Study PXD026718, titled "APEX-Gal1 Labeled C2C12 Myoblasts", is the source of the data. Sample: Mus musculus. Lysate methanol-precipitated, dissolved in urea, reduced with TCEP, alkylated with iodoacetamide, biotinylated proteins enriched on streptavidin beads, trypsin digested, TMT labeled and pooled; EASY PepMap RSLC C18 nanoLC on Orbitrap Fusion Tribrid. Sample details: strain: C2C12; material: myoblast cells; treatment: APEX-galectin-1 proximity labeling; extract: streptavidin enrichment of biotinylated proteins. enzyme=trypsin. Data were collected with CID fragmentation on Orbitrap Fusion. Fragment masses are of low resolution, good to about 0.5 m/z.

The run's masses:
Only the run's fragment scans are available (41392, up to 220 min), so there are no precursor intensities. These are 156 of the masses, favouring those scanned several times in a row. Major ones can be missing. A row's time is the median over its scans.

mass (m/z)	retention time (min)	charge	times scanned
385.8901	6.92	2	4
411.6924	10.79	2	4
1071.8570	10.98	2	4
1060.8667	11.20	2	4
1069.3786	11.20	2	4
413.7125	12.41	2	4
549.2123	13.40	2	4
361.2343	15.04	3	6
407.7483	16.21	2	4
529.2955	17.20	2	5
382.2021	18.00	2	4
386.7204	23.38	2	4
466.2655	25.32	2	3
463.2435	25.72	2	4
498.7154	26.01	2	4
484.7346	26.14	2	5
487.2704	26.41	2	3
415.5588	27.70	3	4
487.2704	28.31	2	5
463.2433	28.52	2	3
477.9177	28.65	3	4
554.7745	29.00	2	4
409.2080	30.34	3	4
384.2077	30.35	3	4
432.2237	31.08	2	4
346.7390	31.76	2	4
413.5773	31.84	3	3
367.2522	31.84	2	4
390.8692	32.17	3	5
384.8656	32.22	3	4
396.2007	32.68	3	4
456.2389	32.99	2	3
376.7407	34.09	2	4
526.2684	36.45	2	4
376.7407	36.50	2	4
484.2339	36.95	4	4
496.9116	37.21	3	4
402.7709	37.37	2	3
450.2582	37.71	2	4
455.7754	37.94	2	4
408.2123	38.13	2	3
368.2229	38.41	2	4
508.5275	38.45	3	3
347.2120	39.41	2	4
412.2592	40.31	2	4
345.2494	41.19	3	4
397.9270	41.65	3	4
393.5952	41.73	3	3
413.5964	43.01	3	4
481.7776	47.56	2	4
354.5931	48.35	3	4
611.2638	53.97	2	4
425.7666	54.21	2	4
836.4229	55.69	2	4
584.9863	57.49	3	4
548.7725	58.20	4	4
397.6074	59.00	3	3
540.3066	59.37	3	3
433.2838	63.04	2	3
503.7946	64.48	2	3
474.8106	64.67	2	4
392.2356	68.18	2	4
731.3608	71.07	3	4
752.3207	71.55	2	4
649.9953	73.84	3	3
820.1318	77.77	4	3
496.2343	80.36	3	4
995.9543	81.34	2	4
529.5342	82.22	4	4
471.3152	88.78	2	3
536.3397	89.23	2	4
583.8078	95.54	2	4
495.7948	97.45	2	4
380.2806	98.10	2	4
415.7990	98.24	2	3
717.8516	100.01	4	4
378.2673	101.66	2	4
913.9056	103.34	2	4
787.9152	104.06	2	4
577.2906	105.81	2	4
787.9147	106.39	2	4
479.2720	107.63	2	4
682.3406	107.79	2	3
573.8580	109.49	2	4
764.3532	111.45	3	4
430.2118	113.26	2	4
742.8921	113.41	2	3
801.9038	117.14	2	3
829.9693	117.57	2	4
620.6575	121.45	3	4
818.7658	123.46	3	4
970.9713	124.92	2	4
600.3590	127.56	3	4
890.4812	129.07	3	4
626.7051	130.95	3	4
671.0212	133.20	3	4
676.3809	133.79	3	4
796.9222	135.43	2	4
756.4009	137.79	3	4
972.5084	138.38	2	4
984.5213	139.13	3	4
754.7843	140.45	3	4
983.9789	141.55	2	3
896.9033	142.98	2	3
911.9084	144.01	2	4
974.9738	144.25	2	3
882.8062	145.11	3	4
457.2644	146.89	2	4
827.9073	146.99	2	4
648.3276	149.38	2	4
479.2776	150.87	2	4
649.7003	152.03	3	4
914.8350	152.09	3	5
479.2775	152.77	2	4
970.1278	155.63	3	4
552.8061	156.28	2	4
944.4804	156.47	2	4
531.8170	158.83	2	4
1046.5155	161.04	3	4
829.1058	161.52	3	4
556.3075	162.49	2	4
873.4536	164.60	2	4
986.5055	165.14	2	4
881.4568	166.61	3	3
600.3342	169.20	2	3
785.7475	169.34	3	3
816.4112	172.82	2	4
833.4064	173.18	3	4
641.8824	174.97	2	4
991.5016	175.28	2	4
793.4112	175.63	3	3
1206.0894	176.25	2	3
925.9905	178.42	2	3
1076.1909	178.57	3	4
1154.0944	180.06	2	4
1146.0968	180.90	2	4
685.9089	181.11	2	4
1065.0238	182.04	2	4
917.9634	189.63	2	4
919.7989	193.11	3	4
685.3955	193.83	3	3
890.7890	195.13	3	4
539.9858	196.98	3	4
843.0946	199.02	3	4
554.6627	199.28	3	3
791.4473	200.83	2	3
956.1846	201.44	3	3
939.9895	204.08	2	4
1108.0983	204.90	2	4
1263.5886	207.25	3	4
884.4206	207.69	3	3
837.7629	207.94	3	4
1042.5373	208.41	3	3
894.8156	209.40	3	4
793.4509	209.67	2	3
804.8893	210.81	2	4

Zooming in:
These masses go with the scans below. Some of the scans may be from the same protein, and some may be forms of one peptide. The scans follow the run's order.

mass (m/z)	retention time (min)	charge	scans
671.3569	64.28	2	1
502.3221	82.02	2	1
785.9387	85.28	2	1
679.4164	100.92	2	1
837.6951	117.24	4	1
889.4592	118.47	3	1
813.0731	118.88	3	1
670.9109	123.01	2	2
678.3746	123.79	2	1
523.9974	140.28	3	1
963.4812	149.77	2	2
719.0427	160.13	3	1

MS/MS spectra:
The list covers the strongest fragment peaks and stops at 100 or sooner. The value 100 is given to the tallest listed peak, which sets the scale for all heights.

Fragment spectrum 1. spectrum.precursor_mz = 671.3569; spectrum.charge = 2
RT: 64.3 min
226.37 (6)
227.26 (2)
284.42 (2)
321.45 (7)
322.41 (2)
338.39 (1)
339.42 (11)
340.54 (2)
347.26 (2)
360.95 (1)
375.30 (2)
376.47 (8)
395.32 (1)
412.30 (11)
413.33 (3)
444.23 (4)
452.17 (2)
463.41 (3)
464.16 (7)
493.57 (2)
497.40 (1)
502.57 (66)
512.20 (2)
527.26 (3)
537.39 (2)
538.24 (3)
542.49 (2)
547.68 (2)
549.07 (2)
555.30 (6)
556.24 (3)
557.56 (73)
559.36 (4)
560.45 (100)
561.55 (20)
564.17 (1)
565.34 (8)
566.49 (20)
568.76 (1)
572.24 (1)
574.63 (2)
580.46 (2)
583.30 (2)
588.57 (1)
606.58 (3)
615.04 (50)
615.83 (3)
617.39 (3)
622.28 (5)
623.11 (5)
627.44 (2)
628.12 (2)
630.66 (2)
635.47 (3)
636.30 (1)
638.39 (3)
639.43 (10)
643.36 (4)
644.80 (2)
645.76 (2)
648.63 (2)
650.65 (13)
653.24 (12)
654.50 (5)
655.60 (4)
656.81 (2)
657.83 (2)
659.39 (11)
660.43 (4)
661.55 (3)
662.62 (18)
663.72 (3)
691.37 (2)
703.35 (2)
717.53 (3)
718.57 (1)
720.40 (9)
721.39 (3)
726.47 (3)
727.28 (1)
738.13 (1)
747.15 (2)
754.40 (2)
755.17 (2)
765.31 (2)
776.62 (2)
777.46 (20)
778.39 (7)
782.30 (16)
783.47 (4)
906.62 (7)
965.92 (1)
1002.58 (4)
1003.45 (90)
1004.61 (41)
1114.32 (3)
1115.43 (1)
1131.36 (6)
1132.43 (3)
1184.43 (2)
Peaks accounted for:
y1 +K(tmt)	376.47
y2 +S	463.41
y3 +P	560.45
y4 +C(cam)	720.40
y5 +G	777.46
y6 +E	906.62
y7 +P	1003.45
y7²⁺	502.57
y8²⁺ +Q	566.49
y9²⁺ +P	615.04
b3 +LPQ	339.42
b5 +PE	565.34
b6 +G	622.28
b7 +C(cam)	782.30
y8-H2O²⁺	557.56
a7	754.40
prec-H2O²⁺	662.62
y3 isotope	561.55
y4 isotope	721.39
y5 isotope	778.39
b7 isotope	783.47
y7 isotope	1004.61
Best candidate: LPQPEGC(cam)PSK(tmt) 99%
Protein: Inactive tyrosine-protein kinase 7 (Ptk7, Q8BKG3)

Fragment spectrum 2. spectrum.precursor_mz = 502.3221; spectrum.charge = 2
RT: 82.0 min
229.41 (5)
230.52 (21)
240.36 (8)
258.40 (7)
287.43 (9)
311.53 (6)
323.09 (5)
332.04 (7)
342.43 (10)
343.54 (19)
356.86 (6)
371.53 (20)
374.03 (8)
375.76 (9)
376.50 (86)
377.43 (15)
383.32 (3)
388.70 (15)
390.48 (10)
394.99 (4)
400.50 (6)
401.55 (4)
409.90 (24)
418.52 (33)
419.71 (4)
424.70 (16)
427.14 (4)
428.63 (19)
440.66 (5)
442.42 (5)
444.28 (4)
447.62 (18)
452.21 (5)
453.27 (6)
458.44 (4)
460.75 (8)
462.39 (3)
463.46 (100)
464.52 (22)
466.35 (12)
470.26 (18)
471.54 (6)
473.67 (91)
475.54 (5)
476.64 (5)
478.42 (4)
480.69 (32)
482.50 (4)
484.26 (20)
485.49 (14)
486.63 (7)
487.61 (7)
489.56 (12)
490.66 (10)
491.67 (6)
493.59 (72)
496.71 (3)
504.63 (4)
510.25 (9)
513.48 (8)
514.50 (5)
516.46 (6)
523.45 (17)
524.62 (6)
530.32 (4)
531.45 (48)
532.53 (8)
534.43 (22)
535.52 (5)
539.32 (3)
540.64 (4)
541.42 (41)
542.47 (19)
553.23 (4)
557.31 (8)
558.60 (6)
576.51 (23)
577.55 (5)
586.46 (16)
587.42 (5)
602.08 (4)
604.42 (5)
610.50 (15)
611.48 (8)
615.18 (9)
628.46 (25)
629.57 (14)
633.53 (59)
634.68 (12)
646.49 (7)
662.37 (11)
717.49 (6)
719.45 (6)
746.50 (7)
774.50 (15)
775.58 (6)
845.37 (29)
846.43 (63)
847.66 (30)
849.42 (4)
Peaks accounted for:
y1 +K(tmt)	376.50
y2 +S	463.46
y3 +L	576.51
y4 +G	633.53
b6	541.42
b7 +S	628.46
b6-H2O	523.45
b7-H2O	610.50
prec-H2O²⁺	493.59
y1 isotope	377.43
y2 isotope	464.52
b6-H2O isotope	524.62
b6 isotope	542.47
y3 isotope	577.55
y4 isotope	634.68
Best candidate: VSALGLSK(tmt) 98%
Protein: Inactive tyrosine-protein kinase 7 (Ptk7, Q8BKG3)

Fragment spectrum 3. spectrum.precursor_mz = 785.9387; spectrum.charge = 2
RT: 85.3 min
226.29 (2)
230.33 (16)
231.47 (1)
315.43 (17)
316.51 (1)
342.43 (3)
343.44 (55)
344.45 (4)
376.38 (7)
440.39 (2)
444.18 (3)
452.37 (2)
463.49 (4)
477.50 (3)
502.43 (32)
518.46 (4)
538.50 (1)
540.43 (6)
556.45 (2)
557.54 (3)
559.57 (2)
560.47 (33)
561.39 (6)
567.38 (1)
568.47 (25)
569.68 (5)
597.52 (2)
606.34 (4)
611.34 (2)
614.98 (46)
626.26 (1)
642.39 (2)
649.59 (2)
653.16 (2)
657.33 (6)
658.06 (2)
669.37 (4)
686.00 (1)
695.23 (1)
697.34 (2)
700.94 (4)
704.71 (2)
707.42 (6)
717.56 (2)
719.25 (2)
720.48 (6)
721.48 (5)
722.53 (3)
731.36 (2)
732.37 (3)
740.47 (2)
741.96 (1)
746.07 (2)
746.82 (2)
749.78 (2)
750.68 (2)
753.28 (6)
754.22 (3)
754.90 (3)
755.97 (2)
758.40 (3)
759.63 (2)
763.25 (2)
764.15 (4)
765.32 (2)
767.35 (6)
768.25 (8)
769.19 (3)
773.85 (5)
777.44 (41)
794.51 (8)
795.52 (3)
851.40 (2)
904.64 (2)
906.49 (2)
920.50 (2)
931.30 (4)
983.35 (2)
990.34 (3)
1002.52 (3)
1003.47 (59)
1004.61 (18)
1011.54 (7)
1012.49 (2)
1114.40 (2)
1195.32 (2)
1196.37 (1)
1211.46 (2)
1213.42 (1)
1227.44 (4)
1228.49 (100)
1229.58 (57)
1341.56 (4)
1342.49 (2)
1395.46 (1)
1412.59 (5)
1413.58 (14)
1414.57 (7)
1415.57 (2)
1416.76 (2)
Against scan 1, this peptide measures about 229.16 Da heavier. Recurring here: scan 1's y2, y3, y4, y5, y6, y7, y7²⁺ and y9²⁺. Moved by the same mass: scan 1's b3 to 568.47, b5 to 794.51, b6 to 851.40, b7 to 1011.54.
Peaks accounted for:
y1 +K(tmt)	376.38
y2 +S	463.49
y3 +P	560.47
y4 +C(cam)	720.48
y5 +G	777.44
y6 +E	906.49
y7 +P	1003.47
y7²⁺	502.43
y9 +PQ	1228.49
y9²⁺	614.98
b1 +(tmt)-L	343.44
b2 +P	440.39
b3 +Q	568.47
b5 +PE	794.51
b6 +G	851.40
b7 +C(cam)	1011.54
a1	315.43
a3	540.43
y3 isotope	561.39
b5 isotope	795.52
y7 isotope	1004.61
b7 isotope	1012.49
y9 isotope	1229.58
Best candidate: (tmt)-LPQPEGC(cam)PSK(tmt) 99%
Protein: Inactive tyrosine-protein kinase 7 (Ptk7, Q8BKG3)

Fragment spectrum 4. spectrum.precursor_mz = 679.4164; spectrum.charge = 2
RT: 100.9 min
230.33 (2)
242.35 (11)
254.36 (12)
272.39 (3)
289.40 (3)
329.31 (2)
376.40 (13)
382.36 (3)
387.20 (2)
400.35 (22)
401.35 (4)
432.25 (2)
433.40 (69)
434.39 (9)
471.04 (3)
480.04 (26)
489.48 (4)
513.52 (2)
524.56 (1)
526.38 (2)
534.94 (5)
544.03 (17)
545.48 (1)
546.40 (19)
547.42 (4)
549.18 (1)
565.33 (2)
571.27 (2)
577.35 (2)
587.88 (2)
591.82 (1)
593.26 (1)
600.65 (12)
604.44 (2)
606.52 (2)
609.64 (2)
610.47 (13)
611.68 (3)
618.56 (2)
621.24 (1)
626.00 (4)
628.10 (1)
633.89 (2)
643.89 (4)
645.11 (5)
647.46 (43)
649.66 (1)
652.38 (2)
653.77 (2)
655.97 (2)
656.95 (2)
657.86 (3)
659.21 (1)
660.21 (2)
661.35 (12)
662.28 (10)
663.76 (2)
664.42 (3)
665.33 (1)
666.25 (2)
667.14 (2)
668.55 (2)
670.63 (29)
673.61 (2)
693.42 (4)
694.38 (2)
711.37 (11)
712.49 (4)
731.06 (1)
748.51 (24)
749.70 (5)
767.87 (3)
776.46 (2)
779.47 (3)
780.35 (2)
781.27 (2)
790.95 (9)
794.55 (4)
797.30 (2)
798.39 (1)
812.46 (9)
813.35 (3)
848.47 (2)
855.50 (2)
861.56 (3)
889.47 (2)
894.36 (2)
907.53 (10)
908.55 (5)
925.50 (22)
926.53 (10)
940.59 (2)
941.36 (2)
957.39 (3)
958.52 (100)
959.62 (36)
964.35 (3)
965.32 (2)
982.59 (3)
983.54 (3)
Peaks accounted for:
y1 +K(tmt)	376.40
y2 +G	433.40
y3 +L	546.40
y4 +T	647.46
y5 +T	748.51
y6 +I	861.56
y7 +P	958.52
y7²⁺	480.04
y8²⁺ +Q	544.03
y9²⁺ +L	600.65
y10²⁺ +S	643.89
b3 +ASL	272.39
b4 +Q	400.35
b6 +PI	610.47
b7 +T	711.37
b8 +T	812.46
b9 +L	925.50
b10 +G	982.59
b3-H2O	254.36
b4-H2O	382.36
b7-H2O	693.42
b8-H2O	794.55
b9-H2O	907.53
prec-H2O²⁺	670.63
b4 isotope	401.35
y2 isotope	434.39
y3 isotope	547.42
b7 isotope	712.49
y5 isotope	749.70
b8 isotope	813.35
b9 isotope	926.53
y7 isotope	959.62
Best candidate: ASLQPITTLGK(tmt) 99%
Protein: Inactive tyrosine-protein kinase 7 (Ptk7, Q8BKG3)

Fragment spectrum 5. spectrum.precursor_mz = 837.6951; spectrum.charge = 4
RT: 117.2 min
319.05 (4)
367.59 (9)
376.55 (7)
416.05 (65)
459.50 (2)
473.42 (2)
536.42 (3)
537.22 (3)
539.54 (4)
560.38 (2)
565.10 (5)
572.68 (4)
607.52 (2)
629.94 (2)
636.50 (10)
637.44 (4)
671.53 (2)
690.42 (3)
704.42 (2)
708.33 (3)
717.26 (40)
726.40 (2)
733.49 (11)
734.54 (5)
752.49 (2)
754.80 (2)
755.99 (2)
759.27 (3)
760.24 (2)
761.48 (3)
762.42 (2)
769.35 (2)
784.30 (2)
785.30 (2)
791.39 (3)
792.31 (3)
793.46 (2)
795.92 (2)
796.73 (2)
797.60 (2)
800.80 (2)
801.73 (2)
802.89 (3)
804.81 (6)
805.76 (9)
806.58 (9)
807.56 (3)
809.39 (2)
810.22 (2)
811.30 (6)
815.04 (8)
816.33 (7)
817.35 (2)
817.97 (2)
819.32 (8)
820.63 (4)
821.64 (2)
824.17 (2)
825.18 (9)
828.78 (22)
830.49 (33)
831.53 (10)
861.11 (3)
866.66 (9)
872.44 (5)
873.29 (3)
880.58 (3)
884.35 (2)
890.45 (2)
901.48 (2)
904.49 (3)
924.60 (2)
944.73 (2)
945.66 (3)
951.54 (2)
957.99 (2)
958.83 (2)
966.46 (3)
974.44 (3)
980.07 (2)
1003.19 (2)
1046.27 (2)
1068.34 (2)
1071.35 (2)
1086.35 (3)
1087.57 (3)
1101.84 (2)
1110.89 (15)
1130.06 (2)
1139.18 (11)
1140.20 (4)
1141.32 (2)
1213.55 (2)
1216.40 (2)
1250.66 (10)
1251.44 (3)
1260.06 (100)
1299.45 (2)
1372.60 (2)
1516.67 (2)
Peaks accounted for:
y2 +YK(tmt)	539.54
y3 +P	636.50
y4 +P	733.49
y4²⁺	367.59
y5 +P	830.49
y5²⁺	416.05
b11²⁺	717.26
b13²⁺ +PV	815.04
b14²⁺ +M	880.58
b18²⁺	1110.89
b19²⁺ +G	1139.18
b21²⁺ +PG	1216.40
b22²⁺ +S	1260.06
b22-H2O²⁺	1250.66
b23-H2O³⁺	866.66
y3 isotope	637.44
y4 isotope	734.54
y5 isotope	831.53
Best candidate: HTEAPLLVVDK(tmt)PVMEDSEGPGSPPPYK(tmt) 99%
Protein: Inactive tyrosine-protein kinase 7 (Ptk7, Q8BKG3)

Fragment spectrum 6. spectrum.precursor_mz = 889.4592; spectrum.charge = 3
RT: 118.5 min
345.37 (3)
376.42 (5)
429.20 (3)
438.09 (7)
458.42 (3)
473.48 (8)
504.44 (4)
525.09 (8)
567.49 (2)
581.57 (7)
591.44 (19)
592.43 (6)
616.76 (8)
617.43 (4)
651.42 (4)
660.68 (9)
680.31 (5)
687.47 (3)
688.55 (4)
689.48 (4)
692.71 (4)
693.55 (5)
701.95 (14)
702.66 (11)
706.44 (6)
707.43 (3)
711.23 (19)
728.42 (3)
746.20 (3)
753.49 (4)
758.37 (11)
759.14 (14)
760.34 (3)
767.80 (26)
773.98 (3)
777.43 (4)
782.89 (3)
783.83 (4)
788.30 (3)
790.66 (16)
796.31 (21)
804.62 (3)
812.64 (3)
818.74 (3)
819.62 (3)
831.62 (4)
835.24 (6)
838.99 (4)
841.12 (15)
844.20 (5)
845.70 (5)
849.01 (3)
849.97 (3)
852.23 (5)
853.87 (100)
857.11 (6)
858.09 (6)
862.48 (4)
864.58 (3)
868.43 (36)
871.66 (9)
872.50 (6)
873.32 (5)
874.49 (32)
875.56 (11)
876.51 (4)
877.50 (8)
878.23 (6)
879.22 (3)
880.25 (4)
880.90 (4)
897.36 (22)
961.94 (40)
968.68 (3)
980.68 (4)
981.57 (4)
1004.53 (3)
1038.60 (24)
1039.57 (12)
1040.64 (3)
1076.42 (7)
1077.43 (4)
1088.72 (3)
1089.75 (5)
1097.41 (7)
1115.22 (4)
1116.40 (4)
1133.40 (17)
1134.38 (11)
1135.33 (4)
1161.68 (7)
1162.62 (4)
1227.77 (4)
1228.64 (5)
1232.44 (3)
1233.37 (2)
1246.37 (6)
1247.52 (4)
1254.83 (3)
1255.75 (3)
Peaks accounted for:
y2 +K(tmt)Q	504.44
y3 +S	591.44
y4 +D	706.44
y5 +A	777.43
y6 +P	874.49
y7 +S	961.94
y9 +GD	1133.40
b1 +(tmt)-D	345.37
b10²⁺	660.68
b11²⁺ +T	711.23
b12²⁺ +L	767.80
b13²⁺ +G	796.31
b14²⁺ +D	853.87
b15²⁺ +S	897.36
b18²⁺ +PAD	1038.60
b20³⁺ +SK(tmt)	841.12
b11-H2O²⁺	701.95
b12-H2O²⁺	758.37
a2	473.48
y3 isotope	592.43
y4 isotope	707.43
y6 isotope	875.56
y9 isotope	1134.38
Best candidate: (tmt)-DRPSFSEIASTLGDSPADSK(tmt)Q 99%
Protein: Inactive tyrosine-protein kinase 7 (Ptk7, Q8BKG3)

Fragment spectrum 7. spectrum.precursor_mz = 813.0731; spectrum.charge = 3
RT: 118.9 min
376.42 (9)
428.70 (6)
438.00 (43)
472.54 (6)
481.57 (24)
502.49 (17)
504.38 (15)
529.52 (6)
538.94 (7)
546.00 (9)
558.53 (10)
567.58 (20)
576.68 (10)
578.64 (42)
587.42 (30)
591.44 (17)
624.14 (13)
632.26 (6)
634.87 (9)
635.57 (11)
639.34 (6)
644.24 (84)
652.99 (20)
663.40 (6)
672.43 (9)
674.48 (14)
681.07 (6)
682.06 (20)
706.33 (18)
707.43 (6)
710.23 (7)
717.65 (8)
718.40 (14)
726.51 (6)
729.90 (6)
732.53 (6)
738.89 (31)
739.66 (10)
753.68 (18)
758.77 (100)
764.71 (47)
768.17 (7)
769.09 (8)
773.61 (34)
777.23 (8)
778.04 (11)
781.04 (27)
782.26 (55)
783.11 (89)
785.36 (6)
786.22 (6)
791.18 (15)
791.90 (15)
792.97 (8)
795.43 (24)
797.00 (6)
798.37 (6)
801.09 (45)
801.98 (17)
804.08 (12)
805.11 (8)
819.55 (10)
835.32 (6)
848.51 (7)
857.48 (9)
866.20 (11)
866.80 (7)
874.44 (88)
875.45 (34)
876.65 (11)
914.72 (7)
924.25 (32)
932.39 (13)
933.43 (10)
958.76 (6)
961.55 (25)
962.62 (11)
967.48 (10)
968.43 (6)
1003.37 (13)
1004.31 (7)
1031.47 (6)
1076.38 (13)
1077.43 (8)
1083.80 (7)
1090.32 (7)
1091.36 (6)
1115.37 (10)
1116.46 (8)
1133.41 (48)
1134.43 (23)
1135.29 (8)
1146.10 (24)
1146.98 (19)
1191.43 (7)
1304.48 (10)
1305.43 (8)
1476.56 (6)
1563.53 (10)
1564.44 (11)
Relative to scan 6, the neutral mass is about 229.16 Da lighter. The peaks in common include scan 6's y2, y3, y4, y5, y6, y7 and y9. Moved by the same mass, divided by the ion's charge: scan 6's b10²⁺ to 546.00, b12²⁺ to 652.99, b14²⁺ to 738.89, b18²⁺ to 924.25, b20³⁺ to 764.71.
Peaks accounted for:
y2 +K(tmt)Q	504.38
y3 +S	591.44
y4 +D	706.33
y5 +A	777.23
y6 +P	874.44
y7 +S	961.55
y8 +D	1076.38
y8²⁺	538.94
y9 +G	1133.41
y10²⁺ +L	624.14
y11²⁺ +T	674.48
y13²⁺ +AS	753.68
y19²⁺	1083.80
b8	932.39
b9 +A	1003.37
b9²⁺	502.49
b10 +S	1090.32
b10²⁺	546.00
b11 +T	1191.43
b12 +L	1304.48
b12²⁺	652.99
b14 +GD	1476.56
b14²⁺	738.89
b15 +S	1563.53
b15²⁺	782.26
b18²⁺ +PAD	924.25
b19²⁺ +S	967.48
b20²⁺ +K(tmt)	1146.10
b20³⁺	764.71
b11-H2O²⁺	587.42
b14-H2O²⁺	729.90
b15-H2O²⁺	773.61
b13-H2O²⁺ or b6-H2O	672.43
b17-H2O²⁺ or y6-NH3	857.48
y4 isotope	707.43
y6 isotope	875.45
y7 isotope	962.62
b9 isotope	1004.31
y8 isotope	1077.43
b10 isotope	1091.36
y9 isotope	1134.43
b12 isotope	1305.43
b15 isotope	1564.44
Best candidate: DRPSFSEIASTLGDSPADSK(tmt)Q 99%
Protein: Inactive tyrosine-protein kinase 7 (Ptk7, Q8BKG3)

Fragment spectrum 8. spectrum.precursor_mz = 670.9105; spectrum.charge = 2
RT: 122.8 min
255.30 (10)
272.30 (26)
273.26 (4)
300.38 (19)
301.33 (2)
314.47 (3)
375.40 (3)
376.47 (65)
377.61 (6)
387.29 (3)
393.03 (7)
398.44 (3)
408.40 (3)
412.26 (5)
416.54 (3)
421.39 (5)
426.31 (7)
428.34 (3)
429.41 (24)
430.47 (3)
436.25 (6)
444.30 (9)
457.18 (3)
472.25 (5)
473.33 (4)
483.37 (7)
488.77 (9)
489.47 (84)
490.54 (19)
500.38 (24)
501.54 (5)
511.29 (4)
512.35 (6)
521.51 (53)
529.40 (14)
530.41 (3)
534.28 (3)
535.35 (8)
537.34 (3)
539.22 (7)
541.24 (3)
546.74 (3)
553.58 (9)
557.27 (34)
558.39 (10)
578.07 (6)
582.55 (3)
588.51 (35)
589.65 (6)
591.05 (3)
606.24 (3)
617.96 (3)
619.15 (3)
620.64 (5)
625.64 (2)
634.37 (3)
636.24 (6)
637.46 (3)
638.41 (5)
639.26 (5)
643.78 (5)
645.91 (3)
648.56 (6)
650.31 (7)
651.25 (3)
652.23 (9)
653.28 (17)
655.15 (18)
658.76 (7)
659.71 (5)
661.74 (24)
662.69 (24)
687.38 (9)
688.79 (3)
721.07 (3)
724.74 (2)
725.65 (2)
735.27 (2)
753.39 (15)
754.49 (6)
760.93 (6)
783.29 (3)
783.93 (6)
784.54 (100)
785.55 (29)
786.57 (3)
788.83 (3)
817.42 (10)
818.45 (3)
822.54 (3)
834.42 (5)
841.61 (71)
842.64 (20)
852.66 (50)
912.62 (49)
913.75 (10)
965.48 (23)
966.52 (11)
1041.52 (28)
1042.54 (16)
Peaks accounted for:
y1 +K(tmt)	376.47
y2 +L	489.47
y3 +V	588.51
y4 +V	687.38
y5 +P	784.54
y6 +G	841.61
y7 +A	912.62
y8 +E	1041.52
y8²⁺	521.51
b2 +WI	300.38
b3 +E	429.41
b4 +A	500.38
b5 +G	557.27
b7 +PV	753.39
b8 +V	852.66
b9 +L	965.48
b5-H2O	539.22
b8-H2O	834.42
a2	272.30
y1 isotope	377.61
b3 isotope	430.47
y2 isotope	490.54
b4 isotope	501.54
b5 isotope	558.39
y3 isotope	589.65
b7 isotope	754.49
y5 isotope	785.55
y6 isotope	842.64
y7 isotope	913.75
b9 isotope	966.52
y8 isotope	1042.54
Best candidate: WIEAGPVVLK(tmt) 99%
Protein: Inactive tyrosine-protein kinase 7 (Ptk7, Q8BKG3)

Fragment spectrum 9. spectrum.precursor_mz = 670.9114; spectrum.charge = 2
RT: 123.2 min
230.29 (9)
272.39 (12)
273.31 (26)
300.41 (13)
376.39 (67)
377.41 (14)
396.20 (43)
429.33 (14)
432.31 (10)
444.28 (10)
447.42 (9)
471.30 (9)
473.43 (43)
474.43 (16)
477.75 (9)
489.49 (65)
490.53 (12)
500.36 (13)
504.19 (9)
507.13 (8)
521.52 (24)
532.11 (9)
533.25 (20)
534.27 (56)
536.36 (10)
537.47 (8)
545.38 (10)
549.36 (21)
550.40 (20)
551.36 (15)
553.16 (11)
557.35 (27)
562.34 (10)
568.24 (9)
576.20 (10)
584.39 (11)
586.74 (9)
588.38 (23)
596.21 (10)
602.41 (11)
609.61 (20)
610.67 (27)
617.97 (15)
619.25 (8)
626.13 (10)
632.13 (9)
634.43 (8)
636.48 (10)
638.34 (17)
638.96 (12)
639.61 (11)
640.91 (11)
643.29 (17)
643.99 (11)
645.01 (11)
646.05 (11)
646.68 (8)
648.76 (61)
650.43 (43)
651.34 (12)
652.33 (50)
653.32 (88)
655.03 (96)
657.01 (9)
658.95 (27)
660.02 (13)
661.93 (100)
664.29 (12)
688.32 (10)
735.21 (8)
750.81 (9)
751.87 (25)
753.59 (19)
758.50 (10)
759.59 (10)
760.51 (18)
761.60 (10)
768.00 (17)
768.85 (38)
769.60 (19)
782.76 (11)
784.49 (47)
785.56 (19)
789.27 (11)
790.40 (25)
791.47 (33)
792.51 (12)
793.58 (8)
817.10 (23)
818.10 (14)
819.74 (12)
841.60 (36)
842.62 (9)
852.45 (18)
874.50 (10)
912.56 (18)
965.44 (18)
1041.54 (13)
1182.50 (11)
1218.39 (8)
Same precursor as scan 8 and at about the same time. Recurring here: scan 8's y1, y2, y3, y5, y6, y7, y8 and y8²⁺.
Peaks accounted for:
y1 +K(tmt)	376.39
y2 +L	489.49
y3 +V	588.38
y5 +PV	784.49
y6 +G	841.60
y7 +A	912.56
y8 +E	1041.54
y8²⁺	521.52
b2 +WI	300.41
b3 +E	429.33
b4 +A	500.36
b5 +G	557.35
b7 +PV	753.59
b8 +V	852.45
y2-H2O	471.30
prec-H2O²⁺	661.93
y1 isotope	377.41
y2 isotope	490.53
y5 isotope	785.56
y6 isotope	842.62
Best candidate: WIEAGPVVLK(tmt) 99%
Protein: Inactive tyrosine-protein kinase 7 (Ptk7, Q8BKG3)

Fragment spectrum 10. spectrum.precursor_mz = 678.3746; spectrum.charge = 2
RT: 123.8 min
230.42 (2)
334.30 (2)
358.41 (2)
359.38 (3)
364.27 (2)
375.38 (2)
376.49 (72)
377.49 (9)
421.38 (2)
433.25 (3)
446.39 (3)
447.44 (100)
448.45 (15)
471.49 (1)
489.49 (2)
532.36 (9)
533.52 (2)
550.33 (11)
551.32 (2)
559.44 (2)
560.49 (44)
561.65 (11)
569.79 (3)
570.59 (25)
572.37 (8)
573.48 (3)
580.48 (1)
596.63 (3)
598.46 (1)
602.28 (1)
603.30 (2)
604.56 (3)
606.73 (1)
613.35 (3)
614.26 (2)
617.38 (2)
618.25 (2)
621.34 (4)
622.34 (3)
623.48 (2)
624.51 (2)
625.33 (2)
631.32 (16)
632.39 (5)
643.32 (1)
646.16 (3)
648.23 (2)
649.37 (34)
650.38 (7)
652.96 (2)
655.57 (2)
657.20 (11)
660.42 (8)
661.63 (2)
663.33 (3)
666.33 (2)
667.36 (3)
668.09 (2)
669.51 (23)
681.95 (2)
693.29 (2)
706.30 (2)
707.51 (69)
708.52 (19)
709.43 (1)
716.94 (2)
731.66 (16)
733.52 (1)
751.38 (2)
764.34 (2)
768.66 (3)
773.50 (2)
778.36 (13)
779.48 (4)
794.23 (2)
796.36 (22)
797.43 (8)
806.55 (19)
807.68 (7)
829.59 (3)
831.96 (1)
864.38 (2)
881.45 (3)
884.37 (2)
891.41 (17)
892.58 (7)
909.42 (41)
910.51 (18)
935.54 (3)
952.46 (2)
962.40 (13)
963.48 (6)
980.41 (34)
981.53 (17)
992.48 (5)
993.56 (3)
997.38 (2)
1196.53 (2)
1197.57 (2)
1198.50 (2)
Peaks accounted for:
y1 +K(tmt)	376.49
y2 +A	447.44
y3 +L	560.49
y4 +F	707.51
y5 +V	806.55
y6 +E	935.54
y8²⁺ +FG	570.59
b3 +SEF	364.27
b5 +GE	550.33
b6 +V	649.37
b7 +F	796.36
b8 +L	909.42
b9 +A	980.41
y1-NH3	359.38
b5-H2O	532.36
b6-H2O	631.32
b7-H2O	778.36
b8-H2O	891.41
b9-H2O	962.40
a6	621.34
a8	881.45
prec-H2O²⁺	669.51
y1 isotope	377.49
y2 isotope	448.45
b5-H2O isotope	533.52
b5 isotope	551.32
y3 isotope	561.65
b6-H2O isotope	632.39
b6 isotope	650.38
y4 isotope	708.52
b7-H2O isotope	779.48
b7 isotope	797.43
y5 isotope	807.68
b8-H2O isotope	892.58
b8 isotope	910.51
b9-H2O isotope	963.48
b9 isotope	981.53
Best candidate: SEFGEVFLAK(tmt) 99%
Protein: Inactive tyrosine-protein kinase 7 (Ptk7, Q8BKG3)

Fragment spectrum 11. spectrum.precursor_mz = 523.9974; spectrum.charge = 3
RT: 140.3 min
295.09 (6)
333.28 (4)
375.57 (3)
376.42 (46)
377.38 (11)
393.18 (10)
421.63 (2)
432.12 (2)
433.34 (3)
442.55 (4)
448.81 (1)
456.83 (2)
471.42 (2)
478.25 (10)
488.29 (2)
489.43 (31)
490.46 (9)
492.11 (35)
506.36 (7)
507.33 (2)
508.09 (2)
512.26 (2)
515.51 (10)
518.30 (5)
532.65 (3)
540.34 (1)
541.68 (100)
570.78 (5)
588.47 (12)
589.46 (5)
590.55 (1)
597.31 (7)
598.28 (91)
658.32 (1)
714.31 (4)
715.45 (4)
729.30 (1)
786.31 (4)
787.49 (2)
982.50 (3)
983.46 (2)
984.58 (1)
Relative to scan 9, the neutral mass is about 229.16 Da heavier. Recurring here: scan 9's y1, y2 and y3. Moved by the same mass: that scan's b5 to 786.31, b7 to 982.50.
Peaks accounted for:
y1 +K(tmt)	376.42
y2 +L	489.43
y3 +V	588.47
y5²⁺ +PV	393.18
y6²⁺ +G	421.63
b5	786.31
b6²⁺ +P	442.55
b7 +V	982.50
b7²⁺	492.11
b8²⁺ +V	541.68
b9²⁺ +L	598.28
y2-H2O	471.42
b6-H2O²⁺	433.34
prec-H2O³⁺	518.30
y1 isotope	377.38
y2 isotope	490.46
y3 isotope	589.46
b5 isotope	787.49
b7 isotope	983.46
Best candidate: (tmt)-WIEAGPVVLK(tmt) 99%
Protein: Inactive tyrosine-protein kinase 7 (Ptk7, Q8BKG3)

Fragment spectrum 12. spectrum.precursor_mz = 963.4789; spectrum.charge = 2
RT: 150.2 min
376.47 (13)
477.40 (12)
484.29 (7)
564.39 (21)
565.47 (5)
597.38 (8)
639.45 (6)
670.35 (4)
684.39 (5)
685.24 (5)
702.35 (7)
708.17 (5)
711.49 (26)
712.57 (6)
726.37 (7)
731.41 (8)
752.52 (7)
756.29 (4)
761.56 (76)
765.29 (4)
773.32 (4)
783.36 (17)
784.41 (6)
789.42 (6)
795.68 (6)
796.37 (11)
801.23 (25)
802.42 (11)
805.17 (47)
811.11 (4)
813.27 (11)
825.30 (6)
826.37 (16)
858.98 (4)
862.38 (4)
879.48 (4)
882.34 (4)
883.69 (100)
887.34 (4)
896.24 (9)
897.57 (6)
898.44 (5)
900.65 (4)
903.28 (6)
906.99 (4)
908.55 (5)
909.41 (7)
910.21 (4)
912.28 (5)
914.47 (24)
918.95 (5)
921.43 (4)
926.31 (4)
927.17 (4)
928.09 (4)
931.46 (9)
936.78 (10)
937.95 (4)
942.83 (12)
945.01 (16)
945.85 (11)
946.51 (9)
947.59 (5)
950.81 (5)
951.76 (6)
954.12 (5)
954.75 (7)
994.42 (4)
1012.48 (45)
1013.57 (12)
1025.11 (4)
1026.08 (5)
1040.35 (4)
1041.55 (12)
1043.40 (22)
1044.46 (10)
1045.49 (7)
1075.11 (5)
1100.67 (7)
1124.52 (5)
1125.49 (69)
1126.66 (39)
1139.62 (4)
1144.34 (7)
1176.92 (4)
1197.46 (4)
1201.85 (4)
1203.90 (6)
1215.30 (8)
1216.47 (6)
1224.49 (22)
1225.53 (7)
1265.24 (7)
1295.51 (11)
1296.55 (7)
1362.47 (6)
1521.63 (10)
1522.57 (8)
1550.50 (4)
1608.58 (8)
Peaks accounted for:
y1 +K(tmt)	376.47
y2 +T	477.40
y3 +S	564.39
y4 +F	711.49
y5 +D	826.37
y6 +G	883.69
y7 +E	1012.48
y8 +L	1125.49
y9 +V	1224.49
y10 +A	1295.51
y12 +PE	1521.63
y12²⁺	761.56
y13²⁺ +S	805.17
b6	702.35
b7 +V	801.23
b8 +L	914.47
b9 +E	1043.40
b10 +G	1100.67
b11 +D	1215.30
b12 +F	1362.47
y7-H2O	994.42
b4-H2O	484.29
b6-H2O	684.39
b7-H2O	783.36
b8-H2O	896.24
b11-H2O	1197.46
y3 isotope	565.47
y4 isotope	712.57
b7-H2O isotope	784.41
b7 isotope	802.42
y7 isotope	1013.57
b9 isotope	1044.46
y8 isotope	1126.66
b11 isotope	1216.47
y9 isotope	1225.53
y10 isotope	1296.55
y12 isotope	1522.57
Best candidate: WMSPEAVLEGDFSTK(tmt) 99%
Protein: Inactive tyrosine-protein kinase 7 (Ptk7, Q8BKG3)

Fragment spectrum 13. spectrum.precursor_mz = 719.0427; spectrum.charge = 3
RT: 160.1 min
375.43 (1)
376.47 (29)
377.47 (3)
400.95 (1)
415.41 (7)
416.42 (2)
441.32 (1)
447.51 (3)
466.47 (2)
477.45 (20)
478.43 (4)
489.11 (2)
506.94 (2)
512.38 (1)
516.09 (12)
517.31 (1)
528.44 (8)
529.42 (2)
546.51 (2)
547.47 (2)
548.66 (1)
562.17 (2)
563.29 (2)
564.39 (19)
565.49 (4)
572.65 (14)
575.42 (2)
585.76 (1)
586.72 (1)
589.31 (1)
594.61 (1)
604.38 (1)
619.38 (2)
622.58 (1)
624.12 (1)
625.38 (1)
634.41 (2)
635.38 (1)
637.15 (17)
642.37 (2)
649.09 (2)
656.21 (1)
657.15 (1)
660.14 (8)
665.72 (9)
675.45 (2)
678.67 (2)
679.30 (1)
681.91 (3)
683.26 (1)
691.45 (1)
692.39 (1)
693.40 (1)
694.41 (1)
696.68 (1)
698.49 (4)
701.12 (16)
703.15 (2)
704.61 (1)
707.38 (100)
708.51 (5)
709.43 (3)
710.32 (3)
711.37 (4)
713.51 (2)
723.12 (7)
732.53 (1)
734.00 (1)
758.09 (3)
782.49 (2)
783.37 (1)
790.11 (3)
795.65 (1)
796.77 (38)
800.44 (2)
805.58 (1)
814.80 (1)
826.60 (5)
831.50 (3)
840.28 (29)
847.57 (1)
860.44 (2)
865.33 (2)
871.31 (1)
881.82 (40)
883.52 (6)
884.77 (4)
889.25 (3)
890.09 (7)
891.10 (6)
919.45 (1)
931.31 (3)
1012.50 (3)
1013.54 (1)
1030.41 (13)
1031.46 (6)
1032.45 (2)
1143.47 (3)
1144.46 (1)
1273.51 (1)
Compared with scan 12, the neutral mass is about 229.16 Da heavier. Shared peaks include that scan's y1, y2, y3, y4, y5 and y6. Moved by the same mass: scan 12's b7 to 1030.41.
Peaks accounted for:
y1 +K(tmt)	376.47
y2 +T	477.45
y3 +S	564.39
y4 +F	711.37
y5 +D	826.60
y6 +G	883.52
b7	1030.41
b7²⁺	516.09
b8²⁺ +L	572.65
b9²⁺ +E	637.15
b10²⁺ +G	665.72
b11²⁺ +D	723.12
b12²⁺ +F	796.77
b13²⁺ +S	840.28
b14-H2O²⁺	881.82
y1 isotope	377.47
y2 isotope	478.43
y3 isotope	565.49
b7 isotope	1031.46
Best candidate: (tmt)-WMSPEAVLEGDFSTK(tmt) 99%
Protein: Inactive tyrosine-protein kinase 7 (Ptk7, Q8BKG3)

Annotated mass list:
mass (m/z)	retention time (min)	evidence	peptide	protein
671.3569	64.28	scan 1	LPQPEGC(cam)PSK(tmt)	Ptk7
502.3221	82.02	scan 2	VSALGLSK(tmt)	Ptk7
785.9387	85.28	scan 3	(tmt)-LPQPEGC(cam)PSK(tmt)	Ptk7
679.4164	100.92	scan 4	ASLQPITTLGK(tmt)	Ptk7
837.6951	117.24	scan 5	HTEAPLLVVDK(tmt)PVMEDSEGPGSPPPYK(tmt)	Ptk7
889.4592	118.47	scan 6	(tmt)-DRPSFSEIASTLGDSPADSK(tmt)Q	Ptk7
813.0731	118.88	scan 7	DRPSFSEIASTLGDSPADSK(tmt)Q	Ptk7
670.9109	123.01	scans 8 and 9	WIEAGPVVLK(tmt)	Ptk7
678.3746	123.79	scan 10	SEFGEVFLAK(tmt)	Ptk7
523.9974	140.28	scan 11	(tmt)-WIEAGPVVLK(tmt)	Ptk7
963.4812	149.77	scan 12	WMSPEAVLEGDFSTK(tmt)	Ptk7
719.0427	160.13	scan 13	(tmt)-WMSPEAVLEGDFSTK(tmt)	Ptk7

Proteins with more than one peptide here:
- Scans 1, 2, 3, 4, 5, 6, 7, 8, 9, 10, 11, 12 and 13: 8 peptides of Inactive tyrosine-protein kinase 7 (Ptk7, Q8BKG3). These scans cover residues 115-124, 666-692, 786-806, 938-945, 964-978, 1018-1027 and 1042-1062 of its 1062 residues.